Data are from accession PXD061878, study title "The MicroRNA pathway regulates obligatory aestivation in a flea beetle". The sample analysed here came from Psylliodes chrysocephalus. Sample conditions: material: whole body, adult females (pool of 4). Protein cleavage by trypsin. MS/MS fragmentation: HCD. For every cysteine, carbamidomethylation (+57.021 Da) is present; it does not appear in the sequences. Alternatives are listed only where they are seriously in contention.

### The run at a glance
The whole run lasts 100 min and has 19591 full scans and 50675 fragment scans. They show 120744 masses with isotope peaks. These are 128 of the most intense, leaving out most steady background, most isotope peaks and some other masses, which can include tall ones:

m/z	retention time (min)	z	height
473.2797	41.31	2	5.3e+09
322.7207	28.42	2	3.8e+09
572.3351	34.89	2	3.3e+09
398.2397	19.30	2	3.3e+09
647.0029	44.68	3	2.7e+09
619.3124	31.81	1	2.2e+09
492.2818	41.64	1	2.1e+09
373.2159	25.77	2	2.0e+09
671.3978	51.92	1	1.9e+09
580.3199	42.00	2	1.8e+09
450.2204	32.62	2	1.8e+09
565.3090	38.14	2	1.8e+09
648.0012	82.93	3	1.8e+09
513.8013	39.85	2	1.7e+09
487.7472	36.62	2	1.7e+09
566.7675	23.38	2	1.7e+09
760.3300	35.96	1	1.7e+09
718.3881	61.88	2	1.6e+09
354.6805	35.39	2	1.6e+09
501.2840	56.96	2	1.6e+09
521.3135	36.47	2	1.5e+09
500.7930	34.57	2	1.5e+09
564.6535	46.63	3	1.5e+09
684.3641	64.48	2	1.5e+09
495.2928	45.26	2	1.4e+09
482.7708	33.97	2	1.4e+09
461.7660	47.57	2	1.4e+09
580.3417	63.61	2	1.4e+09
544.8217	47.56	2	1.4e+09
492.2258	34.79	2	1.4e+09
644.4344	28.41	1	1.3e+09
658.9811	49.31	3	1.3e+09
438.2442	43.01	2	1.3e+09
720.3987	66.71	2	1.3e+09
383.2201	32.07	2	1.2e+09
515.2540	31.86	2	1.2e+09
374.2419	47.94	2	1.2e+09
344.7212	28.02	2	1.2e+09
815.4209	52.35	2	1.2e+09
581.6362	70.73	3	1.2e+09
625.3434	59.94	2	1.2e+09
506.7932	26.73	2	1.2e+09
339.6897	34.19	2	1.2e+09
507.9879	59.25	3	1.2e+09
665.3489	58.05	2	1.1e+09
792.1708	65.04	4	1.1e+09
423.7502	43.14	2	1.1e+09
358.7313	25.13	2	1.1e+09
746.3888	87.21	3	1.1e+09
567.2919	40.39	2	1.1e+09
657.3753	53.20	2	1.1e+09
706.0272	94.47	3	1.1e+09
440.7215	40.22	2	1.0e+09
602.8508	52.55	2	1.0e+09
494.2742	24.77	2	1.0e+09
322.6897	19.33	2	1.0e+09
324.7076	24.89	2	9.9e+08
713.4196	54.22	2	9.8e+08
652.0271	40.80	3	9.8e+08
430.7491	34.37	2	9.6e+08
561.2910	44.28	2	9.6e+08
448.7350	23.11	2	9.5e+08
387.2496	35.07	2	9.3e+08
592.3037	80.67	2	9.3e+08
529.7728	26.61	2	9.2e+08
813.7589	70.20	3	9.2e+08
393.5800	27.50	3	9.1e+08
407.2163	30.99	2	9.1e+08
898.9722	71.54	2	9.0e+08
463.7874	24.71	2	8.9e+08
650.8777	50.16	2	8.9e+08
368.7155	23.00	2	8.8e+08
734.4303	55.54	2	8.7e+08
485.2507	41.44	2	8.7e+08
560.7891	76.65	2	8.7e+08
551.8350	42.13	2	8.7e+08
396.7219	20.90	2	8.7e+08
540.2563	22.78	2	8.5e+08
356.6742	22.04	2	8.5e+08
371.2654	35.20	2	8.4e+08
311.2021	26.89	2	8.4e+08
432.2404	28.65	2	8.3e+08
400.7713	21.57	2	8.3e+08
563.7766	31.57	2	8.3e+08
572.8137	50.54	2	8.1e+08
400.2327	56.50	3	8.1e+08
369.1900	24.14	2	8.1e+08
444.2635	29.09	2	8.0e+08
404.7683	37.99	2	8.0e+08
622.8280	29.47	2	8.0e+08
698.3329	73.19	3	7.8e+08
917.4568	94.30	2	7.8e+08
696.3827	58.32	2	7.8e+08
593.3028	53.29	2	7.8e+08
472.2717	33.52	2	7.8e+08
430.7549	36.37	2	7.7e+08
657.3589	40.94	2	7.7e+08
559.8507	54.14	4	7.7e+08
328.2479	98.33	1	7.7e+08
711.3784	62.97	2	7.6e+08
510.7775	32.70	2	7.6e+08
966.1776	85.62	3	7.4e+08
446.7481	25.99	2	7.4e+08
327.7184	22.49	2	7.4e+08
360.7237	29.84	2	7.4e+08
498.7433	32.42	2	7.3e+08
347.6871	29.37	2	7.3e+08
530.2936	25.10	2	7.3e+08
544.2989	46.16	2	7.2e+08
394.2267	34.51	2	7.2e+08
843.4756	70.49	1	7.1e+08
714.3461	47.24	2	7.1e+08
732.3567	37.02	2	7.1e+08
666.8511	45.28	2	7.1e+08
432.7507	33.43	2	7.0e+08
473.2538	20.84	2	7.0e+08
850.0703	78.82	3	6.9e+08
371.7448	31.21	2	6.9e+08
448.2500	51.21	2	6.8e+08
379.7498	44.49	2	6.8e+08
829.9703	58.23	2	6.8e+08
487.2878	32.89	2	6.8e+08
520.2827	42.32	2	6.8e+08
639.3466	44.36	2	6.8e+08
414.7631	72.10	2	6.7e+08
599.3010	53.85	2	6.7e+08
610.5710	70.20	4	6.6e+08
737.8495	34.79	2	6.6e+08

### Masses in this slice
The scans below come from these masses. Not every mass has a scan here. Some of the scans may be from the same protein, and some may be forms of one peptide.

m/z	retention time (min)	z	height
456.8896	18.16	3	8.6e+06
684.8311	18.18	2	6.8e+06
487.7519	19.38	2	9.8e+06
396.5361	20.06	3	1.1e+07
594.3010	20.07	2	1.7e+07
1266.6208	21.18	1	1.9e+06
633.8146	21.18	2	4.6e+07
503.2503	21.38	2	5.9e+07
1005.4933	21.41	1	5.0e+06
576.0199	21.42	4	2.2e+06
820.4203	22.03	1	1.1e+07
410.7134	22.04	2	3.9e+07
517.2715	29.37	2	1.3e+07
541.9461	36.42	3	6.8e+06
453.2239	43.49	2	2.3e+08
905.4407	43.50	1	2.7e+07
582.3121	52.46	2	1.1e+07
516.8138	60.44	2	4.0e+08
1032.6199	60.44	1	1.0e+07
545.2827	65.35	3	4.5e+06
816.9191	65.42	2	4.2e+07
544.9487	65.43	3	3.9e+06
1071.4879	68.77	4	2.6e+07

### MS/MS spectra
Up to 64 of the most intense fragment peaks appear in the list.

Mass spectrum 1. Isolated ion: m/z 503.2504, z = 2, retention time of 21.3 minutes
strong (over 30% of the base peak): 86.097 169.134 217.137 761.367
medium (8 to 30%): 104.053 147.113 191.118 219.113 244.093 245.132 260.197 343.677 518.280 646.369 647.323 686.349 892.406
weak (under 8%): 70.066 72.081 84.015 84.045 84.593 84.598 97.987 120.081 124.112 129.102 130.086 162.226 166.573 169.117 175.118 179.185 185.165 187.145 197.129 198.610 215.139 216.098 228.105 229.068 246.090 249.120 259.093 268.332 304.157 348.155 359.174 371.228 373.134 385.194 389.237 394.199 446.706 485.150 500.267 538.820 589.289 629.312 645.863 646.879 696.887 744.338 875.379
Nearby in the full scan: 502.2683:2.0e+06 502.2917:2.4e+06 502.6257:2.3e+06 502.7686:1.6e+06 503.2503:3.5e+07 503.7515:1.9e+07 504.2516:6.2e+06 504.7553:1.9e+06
Call: LMNEEELK
Probability: 99%
Fragment matches: 84.045: imm. E-18, 86.097: imm. L/I, 104.053: imm. M, 129.102: y1-18, 130.086: y1-17, 147.113: y1, 216.098: int NE-28, 217.137: a2, 244.093: int NE, 245.132: b2, 246.090: int MN, 259.093: int EE, 260.197: y2, 359.174: b3, 371.228: y3-18, 373.134: int NEE, 389.237: y3, 446.706: y7^2, 500.267: y4-18, 518.280: y4, 629.312: y5-18, 647.323: y5, 744.338: y6-17, 761.367: y6, 875.379: y7-17, 892.406: y7

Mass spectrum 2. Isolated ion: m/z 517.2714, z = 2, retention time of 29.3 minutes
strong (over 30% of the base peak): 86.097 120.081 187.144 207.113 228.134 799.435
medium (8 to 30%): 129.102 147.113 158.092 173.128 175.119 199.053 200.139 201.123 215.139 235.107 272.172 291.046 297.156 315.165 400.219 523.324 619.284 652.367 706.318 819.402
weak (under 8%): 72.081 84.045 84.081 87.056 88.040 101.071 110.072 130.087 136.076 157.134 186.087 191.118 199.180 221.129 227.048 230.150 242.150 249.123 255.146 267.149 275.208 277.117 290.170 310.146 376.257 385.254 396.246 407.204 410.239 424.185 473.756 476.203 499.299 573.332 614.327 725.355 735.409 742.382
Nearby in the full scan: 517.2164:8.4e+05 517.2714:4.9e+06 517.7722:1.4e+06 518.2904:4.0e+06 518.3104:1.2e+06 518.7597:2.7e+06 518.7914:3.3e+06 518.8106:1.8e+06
Call: SFFEFTKK
Probability: 99%
Fragment matches: 84.045: imm. E-18, 84.081: imm. K-17, 120.081: imm. F, 129.102: y1-18, 130.087: y1-17, 147.113: y1, 207.113: a2, 235.107: b2, 275.208: y2, 376.257: y3, 400.219: y6^2, 424.185: int FFE, 473.756: y7^2, 523.324: y4, 652.367: y5, 799.435: y6

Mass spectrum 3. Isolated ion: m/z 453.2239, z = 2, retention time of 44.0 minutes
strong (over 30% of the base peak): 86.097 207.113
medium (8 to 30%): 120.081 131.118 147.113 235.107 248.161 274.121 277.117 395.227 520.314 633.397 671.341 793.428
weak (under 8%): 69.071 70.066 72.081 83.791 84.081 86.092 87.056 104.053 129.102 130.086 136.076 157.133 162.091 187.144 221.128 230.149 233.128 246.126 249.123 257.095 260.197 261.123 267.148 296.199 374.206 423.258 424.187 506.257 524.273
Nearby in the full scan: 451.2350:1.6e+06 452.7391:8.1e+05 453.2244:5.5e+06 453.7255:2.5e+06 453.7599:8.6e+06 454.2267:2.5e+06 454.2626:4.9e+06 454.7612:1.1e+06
Compared with scan 2, the neutral mass is about 128.09 Da lighter. The peaks in common include that scan's b2 and y1. Moved by the same mass: that scan's y3 to 248.161 (y2 here), y4 to 395.227 (y3 here), y5 to 524.273 (y4 here), y6 to 671.341 (y5 here).
Call: SFFEFTK
Probability: 99%
Fragment matches: 84.081: imm. K-17, 120.081: imm. F, 129.102: y1-18, 130.086: y1-17, 147.113: y1, 207.113: a2, 221.128: int FT-28, 230.149: y2-18, 235.107: b2, 248.161: y2, 249.123: int FT, 277.117: int FE, 395.227: y3, 424.187: int FFE, 506.257: y4-18, 524.273: y4, 671.341: y5
Apparently also in the isolation window: ICLPYLK (2+), giving 260.197: y2, 274.121: b2, 423.258: y3, 520.314: y4, 633.397: y5, 793.428: y6

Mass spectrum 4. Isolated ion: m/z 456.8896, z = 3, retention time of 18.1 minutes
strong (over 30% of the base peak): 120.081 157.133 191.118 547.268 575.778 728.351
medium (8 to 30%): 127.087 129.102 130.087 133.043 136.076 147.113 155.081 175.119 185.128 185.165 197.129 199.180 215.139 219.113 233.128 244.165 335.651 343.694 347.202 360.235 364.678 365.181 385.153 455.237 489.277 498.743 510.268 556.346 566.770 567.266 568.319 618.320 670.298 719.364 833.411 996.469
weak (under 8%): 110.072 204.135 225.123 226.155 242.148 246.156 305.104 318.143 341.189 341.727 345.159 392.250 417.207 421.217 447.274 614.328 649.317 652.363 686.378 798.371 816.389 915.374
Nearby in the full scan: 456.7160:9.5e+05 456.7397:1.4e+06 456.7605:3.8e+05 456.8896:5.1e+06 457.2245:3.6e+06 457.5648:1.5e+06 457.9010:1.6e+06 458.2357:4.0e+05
Call: AFGPYNTEEGKR
Probability: 99%
Fragment matches: 120.081: imm. F, 127.087: int GP-28, 136.076: imm. Y, 155.081: int GP, 175.119: y1, 191.118: a2, 219.113: b2, 318.143: int GPY, 360.235: y3, 365.181: y9^3, 417.207: y7^2, 489.277: y4, 498.743: y8^2, 547.268: y9^2, 566.770: y10-18^2, 567.266: y10-17^2, 575.778: y10^2, 618.320: y5, 649.317: y11^2, 719.364: y6, 816.389: y7-17, 833.411: y7, 996.469: y8

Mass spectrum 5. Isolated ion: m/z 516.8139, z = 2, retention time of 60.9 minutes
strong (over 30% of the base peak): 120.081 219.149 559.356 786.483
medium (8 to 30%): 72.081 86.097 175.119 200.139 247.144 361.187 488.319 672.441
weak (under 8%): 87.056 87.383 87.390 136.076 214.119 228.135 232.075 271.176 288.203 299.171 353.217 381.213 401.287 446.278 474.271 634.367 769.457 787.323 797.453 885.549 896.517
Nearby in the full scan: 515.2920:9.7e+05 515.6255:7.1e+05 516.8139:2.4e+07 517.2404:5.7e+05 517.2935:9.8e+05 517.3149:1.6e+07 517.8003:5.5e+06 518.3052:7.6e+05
Call: FVNLASLIR
Probability: 99%
Fragment matches: 72.081: imm. V, 86.097: imm. L/I, 87.056: imm. N, 120.081: imm. F, 175.119: y1, 200.139: int NL-28, 214.119: int VN, 219.149: a2, 228.135: int NL, 247.144: b2, 271.176: y2-17, 288.203: y2, 299.171: int NLA, 361.187: b3, 401.287: y3, 446.278: a4, 474.271: b4, 488.319: y4, 559.356: y5, 672.441: y6, 769.457: y7-17, 786.483: y7, 885.549: y8

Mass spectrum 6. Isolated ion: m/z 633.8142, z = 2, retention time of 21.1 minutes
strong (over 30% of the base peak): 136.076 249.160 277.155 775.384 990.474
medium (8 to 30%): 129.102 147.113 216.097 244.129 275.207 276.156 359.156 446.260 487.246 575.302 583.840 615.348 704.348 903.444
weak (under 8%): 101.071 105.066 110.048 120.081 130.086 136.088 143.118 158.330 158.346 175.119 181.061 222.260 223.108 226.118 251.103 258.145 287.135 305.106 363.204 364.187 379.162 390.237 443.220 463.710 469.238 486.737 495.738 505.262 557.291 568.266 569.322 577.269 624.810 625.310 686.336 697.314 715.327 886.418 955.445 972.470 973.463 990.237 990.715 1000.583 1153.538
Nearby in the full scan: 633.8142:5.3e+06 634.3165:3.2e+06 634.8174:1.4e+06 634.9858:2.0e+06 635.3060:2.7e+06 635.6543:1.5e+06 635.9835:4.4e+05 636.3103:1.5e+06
Call: LYSQAEEGIEK
Probability: 99%
Fragment matches: 101.071: imm. Q, 129.102: y1-18, 130.086: y1-17, 136.076: imm. Y, 147.113: y1, 216.097: int SQ, 223.108: int YS-28, 249.160: a2, 251.103: int YS, 258.145: y2-18, 276.156: y2, 277.155: b2, 287.135: int SQA, 364.187: b3, 379.162: int YSQ, 443.220: y8-18^2, 446.260: y4, 486.737: y9-18^2, 495.738: y9^2, 557.291: y5-18, 568.266: y10-18^2, 575.302: y5, 577.269: y10^2, 624.810: parent-18^2, 625.310: parent-18^2+i, 686.336: y6-18, 704.348: y6, 775.384: y7, 886.418: y8-17, 903.444: y8, 972.470: y9-18, 973.463: b9-18, 990.474: y9, 1153.538: y10

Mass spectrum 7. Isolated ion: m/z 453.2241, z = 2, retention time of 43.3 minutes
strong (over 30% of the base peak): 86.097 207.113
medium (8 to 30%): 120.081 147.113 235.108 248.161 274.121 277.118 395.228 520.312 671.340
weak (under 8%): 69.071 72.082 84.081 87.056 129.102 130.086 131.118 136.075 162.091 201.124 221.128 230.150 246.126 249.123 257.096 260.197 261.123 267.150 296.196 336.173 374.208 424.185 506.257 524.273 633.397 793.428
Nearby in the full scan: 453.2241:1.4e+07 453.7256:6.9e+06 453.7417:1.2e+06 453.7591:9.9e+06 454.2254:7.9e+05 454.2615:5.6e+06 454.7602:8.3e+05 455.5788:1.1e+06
Same precursor as scan 3. Shared peaks include that scan's b2, y1, y2, y3, y4 and y5.
Call: SFFEFTK
Probability: 99%
Fragment matches: 84.081: imm. K-17, 120.081: imm. F, 129.102: y1-18, 130.086: y1-17, 147.113: y1, 207.113: a2, 221.128: int FT-28, 230.150: y2-18, 235.108: b2, 248.161: y2, 249.123: int FT, 277.118: int FE, 336.173: y5^2, 395.228: y3, 424.185: int FFE, 506.257: y4-18, 524.273: y4, 671.340: y5

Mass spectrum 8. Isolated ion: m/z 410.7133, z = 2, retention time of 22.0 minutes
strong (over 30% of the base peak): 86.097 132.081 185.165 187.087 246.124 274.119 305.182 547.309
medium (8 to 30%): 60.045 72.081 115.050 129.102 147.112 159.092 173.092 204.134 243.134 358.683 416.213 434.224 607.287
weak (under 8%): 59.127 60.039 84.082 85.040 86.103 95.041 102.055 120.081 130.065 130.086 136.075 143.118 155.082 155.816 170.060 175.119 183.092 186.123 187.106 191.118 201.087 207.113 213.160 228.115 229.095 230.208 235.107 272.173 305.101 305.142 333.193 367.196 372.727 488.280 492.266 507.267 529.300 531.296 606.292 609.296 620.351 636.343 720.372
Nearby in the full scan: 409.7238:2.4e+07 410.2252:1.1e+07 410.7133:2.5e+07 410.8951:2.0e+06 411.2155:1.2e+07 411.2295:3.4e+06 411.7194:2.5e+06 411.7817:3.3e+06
Call: SWIETGK
Probability: 99%
Fragment matches: 60.045: a1, 84.082: imm. K-17, 86.097: imm. L/I, 102.055: imm. E, 129.102: y1-18, 130.086: y1-17, 147.112: y1, 159.092: imm. W, 186.123: y2-18, 187.106: y2-17, 204.134: y2, 243.134: int IE, 246.124: a2, 274.119: b2, 305.182: y3, 358.683: y6-17^2, 367.196: y6^2, 416.213: y4-18, 434.224: y4, 529.300: y5-18, 547.309: y5

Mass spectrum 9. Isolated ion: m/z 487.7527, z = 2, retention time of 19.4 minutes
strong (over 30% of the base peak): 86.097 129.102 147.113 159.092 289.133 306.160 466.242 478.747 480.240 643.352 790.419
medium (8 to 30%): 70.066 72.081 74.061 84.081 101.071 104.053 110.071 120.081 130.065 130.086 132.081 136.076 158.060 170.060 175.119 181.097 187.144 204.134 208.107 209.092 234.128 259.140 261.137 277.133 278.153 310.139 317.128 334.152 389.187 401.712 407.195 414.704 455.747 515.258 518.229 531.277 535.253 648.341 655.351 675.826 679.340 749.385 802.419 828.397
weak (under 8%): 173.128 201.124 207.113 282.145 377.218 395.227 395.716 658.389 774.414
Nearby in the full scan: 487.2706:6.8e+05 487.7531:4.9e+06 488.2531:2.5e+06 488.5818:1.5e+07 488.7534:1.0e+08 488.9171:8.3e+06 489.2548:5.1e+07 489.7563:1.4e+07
Call: QPTLQEMK
Probability: 95%
Fragment matches: 70.066: imm. P, 74.061: imm. T, 84.081: imm. K-17, 86.097: imm. L/I, 101.071: a1, 104.053: imm. M, 129.102: y1-18, 130.086: y1-17, 147.113: y1, 208.107: b2-18, 209.092: b2-17, 278.153: y2, 310.139: b3-17, 389.187: y3-18, 407.195: y3, 478.747: parent-18^2, 518.229: y4-17, 535.253: y4, 648.341: y5, 679.340: b6-18, 749.385: y6, 828.397: b7

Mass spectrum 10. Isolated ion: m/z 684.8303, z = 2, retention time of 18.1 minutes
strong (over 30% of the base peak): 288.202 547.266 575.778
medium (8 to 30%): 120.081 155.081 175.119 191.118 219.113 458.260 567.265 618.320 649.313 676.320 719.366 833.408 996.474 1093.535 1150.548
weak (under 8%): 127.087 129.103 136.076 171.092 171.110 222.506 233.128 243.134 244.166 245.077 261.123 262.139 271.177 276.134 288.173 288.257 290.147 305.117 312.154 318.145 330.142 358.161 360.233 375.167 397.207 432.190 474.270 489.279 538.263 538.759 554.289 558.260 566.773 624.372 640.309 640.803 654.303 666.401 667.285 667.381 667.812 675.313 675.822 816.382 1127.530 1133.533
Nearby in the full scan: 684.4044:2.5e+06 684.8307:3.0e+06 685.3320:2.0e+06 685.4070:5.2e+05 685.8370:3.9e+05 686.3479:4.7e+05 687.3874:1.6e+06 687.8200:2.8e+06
Same neutral mass as scan 4, at another charge and at about the same time. The peaks in common include scan 4's y4, y5, y6, y7, y8, y9^2, y10^2 and y11^2.
Call: AFGPYNTEEGKR
Probability: 99%
Fragment matches: 120.081: imm. F, 127.087: int GP-28, 136.076: imm. Y, 155.081: int GP, 175.119: y1, 191.118: a2, 219.113: b2, 233.128: int PY-28, 261.123: int PY, 276.134: b3, 318.145: int GPY, 360.233: y3, 375.167: int PYN, 432.190: int GPYN, 489.279: y4, 538.263: y9-18^2, 538.759: y9-17^2, 547.266: y9^2, 566.773: y10-18^2, 567.265: y10-17^2, 575.778: y10^2, 618.320: y5, 640.309: y11-18^2, 640.803: y11-17^2, 649.313: y11^2, 675.822: parent-18^2, 676.320: parent-17^2, 719.366: y6, 816.382: y7-17, 833.408: y7, 996.474: y8, 1093.535: y9, 1150.548: y10

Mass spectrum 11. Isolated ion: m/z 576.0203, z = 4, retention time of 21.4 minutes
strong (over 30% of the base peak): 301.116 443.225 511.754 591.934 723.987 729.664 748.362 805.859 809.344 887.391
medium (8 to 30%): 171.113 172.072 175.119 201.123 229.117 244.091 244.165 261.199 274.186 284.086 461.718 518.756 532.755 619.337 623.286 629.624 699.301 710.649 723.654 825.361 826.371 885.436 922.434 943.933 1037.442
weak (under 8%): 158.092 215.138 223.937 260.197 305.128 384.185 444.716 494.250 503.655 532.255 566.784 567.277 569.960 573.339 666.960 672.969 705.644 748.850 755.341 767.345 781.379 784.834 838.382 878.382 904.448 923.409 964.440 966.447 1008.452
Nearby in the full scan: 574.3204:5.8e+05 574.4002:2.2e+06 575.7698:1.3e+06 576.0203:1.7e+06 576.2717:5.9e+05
Call: IGNELYDSDRDHHETTLER isolated at M+1
Probability: 98%
Fragment matches: 158.092: y1-17, 171.113: b2, 172.072: int GN, 175.119: y1, 215.138: int TL, 244.091: int NE, 301.116: int GNE, 443.225: y7^2, 511.754: y8^2, 591.934: y14^3, 619.337: y5, 629.624: y15^3, 699.301: b12-18^2, 710.649: y17^3, 729.664: y18^3, 805.859: y13^2, 878.382: y14-18^2, 885.436: y7, 887.391: y14^2, 943.933: y15^2, 1008.452: y16^2

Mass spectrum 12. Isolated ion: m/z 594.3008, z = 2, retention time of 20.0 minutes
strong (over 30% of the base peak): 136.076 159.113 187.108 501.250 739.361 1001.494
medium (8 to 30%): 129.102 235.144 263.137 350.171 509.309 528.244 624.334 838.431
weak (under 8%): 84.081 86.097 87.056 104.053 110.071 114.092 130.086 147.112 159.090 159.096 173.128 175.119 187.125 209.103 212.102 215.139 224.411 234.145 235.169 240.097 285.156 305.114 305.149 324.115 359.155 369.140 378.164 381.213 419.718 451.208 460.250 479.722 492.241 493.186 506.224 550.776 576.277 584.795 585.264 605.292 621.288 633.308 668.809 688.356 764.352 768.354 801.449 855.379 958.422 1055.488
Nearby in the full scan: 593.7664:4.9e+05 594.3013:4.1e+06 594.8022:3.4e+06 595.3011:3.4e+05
Call: SVYVDDKFSK
Probability: 99%
Fragment matches: 84.081: imm. K-17, 129.102: y1-18, 130.086: y1-17, 136.076: imm. Y, 147.112: y1, 159.113: a2, 187.108: b2, 234.145: y2, 235.144: int VY-28, 263.137: int VY, 350.171: b3, 359.155: int DDK, 378.164: int YVD, 381.213: y3, 419.718: y7^2, 492.241: y8-18^2, 501.250: y8^2, 506.224: int DDKF, 509.309: y4, 624.334: y5, 739.361: y6, 838.431: y7, 1001.494: y8

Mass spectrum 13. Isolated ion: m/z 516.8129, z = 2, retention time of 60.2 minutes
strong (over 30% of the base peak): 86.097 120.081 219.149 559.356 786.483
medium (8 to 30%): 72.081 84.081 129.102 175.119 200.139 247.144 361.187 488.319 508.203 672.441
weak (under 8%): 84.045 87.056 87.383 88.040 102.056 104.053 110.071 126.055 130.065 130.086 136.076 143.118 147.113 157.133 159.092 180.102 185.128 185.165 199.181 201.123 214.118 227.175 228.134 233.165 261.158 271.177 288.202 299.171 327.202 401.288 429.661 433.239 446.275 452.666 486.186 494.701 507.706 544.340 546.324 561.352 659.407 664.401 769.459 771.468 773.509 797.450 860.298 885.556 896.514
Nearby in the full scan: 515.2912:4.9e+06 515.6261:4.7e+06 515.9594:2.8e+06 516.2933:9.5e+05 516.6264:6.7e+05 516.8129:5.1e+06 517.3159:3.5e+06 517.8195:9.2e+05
The same precursor as scan 5. Recurring here: that scan's y1, y2, y3, y4, y5, y6, y7 and y8.
Call: FVNLASLIR
Probability: 99%
Fragment matches: 72.081: imm. V, 86.097: imm. L/I, 87.056: imm. N, 120.081: imm. F, 157.133: int LA-28, 175.119: y1, 185.128: int LA, 199.181: int LI-28, 200.139: int NL-28, 201.123: int SL, 214.118: int VN, 219.149: a2, 227.175: int LI, 228.134: int NL, 247.144: b2, 271.177: y2-17, 288.202: y2, 299.171: int NLA, 327.202: int VNL, 361.187: b3, 401.288: y3, 488.319: y4, 559.356: y5, 672.441: y6, 769.459: y7-17, 786.483: y7, 885.556: y8

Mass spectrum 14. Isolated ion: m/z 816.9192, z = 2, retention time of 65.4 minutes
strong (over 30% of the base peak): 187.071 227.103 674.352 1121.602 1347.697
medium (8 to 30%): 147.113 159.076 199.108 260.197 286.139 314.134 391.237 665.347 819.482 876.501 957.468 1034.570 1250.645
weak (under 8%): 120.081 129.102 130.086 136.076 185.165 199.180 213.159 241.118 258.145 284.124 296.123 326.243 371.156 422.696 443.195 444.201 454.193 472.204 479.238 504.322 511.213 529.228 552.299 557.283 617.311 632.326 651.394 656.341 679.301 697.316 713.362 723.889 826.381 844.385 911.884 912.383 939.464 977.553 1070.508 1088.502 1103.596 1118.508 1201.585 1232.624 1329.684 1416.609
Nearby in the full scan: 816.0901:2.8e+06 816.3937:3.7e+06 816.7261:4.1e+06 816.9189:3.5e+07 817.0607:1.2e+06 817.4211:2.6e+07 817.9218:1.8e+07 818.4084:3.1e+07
Call: DAVPESGTGPAFLMIK
Probability: 99%
Fragment matches: 120.081: imm. F, 129.102: y1-18, 130.086: y1-17, 147.113: y1, 159.076: a2, 187.071: b2, 199.108: int PE-28, 227.103: int PE, 258.145: a3, 260.197: y2, 286.139: b3, 296.123: int PES-18, 314.134: int PES, 371.156: int PESG, 391.237: y3, 472.204: int PESGT, 504.322: y4, 529.228: int PESGTG, 552.299: y11-18^2, 617.311: y12-17^2, 651.394: y5, 665.347: y13-18^2, 674.352: y13^2, 723.889: y14^2, 819.482: y7, 876.501: y8, 977.553: y9, 1034.570: y10, 1103.596: y11-18, 1121.602: y11, 1232.624: y12-18, 1250.645: y12, 1329.684: y13-18, 1347.697: y13

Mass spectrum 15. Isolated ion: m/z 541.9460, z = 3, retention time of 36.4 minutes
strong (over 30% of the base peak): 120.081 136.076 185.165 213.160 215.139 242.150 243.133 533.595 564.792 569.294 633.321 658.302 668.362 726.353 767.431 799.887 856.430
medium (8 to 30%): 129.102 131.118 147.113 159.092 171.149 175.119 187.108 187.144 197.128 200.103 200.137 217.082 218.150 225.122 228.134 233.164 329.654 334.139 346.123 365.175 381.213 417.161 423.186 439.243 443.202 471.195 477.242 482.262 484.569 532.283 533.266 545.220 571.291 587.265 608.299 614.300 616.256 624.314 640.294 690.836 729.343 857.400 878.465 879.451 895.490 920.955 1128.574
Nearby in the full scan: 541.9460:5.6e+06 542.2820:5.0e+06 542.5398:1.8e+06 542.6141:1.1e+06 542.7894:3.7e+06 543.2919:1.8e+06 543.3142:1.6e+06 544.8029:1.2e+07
Call: IQSEEAAQVVSTYAK
Probability: 99%
Fragment matches: 129.102: y1-18, 136.076: imm. Y, 147.113: y1, 200.137: y2-18, 218.150: y2, 225.122: b2-17, 242.150: b2, 346.123: int SEE, 381.213: y3, 417.161: int SEEA, 423.186: int STYA, 439.243: y8-18^2, 482.262: y4, 569.294: y5, 587.265: b5, 640.294: b6-18, 658.302: b6, 668.362: y6, 729.343: b7, 767.431: y7, 857.400: b8, 878.465: y8-17, 895.490: y8

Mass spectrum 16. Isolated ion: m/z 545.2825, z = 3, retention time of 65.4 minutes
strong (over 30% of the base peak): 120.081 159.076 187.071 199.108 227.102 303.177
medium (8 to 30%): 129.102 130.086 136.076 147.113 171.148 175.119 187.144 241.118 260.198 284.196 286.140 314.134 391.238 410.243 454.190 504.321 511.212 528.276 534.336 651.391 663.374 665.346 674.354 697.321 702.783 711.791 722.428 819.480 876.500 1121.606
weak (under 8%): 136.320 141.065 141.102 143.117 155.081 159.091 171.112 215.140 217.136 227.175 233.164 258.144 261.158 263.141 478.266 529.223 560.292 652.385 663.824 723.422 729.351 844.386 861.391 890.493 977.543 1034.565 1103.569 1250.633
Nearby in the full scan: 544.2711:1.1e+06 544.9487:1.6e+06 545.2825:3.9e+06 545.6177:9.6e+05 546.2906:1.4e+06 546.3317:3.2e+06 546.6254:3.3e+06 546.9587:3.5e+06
Call: DAVPESGTGPAFLMIK isolated at M+1
Probability: 99%
Fragment matches: 120.081: imm. F, 129.102: y1-18, 130.086: y1-17, 143.117: int AV-28, 147.113: y1, 155.081: int GP, 159.076: a2, 171.112: int AV, 187.071: b2, 199.108: int PE-28, 227.102: int PE, 233.164: int FL-28, 258.144: a3, 260.198: y2, 261.158: int FL, 286.140: b3, 314.134: int PES, 391.238: y3, 410.243: y7^2, 504.321: y4, 529.223: int PESGTG, 560.292: int PAFLM, 651.391: y5, 665.346: y13-18^2, 674.354: y13^2, 722.428: y6, 819.480: y7, 876.500: y8, 977.543: y9, 1034.565: y10, 1121.606: y11, 1250.633: y12

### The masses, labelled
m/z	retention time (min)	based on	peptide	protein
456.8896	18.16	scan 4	AFGPYNTEEGKR	Vitellogenin (A0A9P0GA57)
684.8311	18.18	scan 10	AFGPYNTEEGKR	Vitellogenin (A0A9P0GA57)
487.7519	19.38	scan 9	QPTLQEMK	Vitellogenin (A0A9P0GA57)
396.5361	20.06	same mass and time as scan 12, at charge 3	SVYVDDKFSK	Vitellogenin (A0A9P0GA57)
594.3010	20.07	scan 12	SVYVDDKFSK	Vitellogenin (A0A9P0GA57)
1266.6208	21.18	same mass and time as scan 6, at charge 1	LYSQAEEGIEK	Vitellogenin (A0A9P0GA57)
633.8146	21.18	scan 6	LYSQAEEGIEK	Vitellogenin (A0A9P0GA57)
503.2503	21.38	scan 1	LMNEEELK	Vitellogenin (A0A9P0GA57)
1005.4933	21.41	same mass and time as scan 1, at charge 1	LMNEEELK	Vitellogenin (A0A9P0GA57)
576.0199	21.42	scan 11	IGNELYDSDRDHHETTLER isolated at M+1	Vitellogenin (A0A9P0GA57)
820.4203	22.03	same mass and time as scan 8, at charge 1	SWIETGK	Vitellogenin (A0A9P0GA57)
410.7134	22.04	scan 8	SWIETGK	Vitellogenin (A0A9P0GA57)
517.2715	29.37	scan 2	SFFEFTKK	Vitellogenin (A0A9P0GA57)
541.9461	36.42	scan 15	IQSEEAAQVVSTYAK	Vitellogenin (A0A9P0GA57)
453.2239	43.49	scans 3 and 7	SFFEFTK	Vitellogenin (A0A9P0GA57)
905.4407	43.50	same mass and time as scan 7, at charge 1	SFFEFTK	Vitellogenin (A0A9P0GA57)
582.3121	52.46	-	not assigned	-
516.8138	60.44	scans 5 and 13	FVNLASLIR	Vitellogenin (A0A9P0GA57)
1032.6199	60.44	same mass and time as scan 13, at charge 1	FVNLASLIR	Vitellogenin (A0A9P0GA57)
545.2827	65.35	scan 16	DAVPESGTGPAFLMIK isolated at M+1	Vitellogenin (A0A9P0GA57)
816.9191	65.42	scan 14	DAVPESGTGPAFLMIK	Vitellogenin (A0A9P0GA57)
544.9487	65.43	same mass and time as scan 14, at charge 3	DAVPESGTGPAFLMIK	Vitellogenin (A0A9P0GA57)
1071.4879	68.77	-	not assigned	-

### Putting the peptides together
- Scans 1, 2, 3, 4, 5, 6, 7, 8, 9, 10, 11, 12, 13, 14, 15 and 16: 12 peptides of Vitellogenin (PSYICH_LOCUS4159, A0A9P0GA57). These scans cover residues 431-466, 472-482, 490-527, 531-546, 569-578 and 585-596 of its 1802 residues.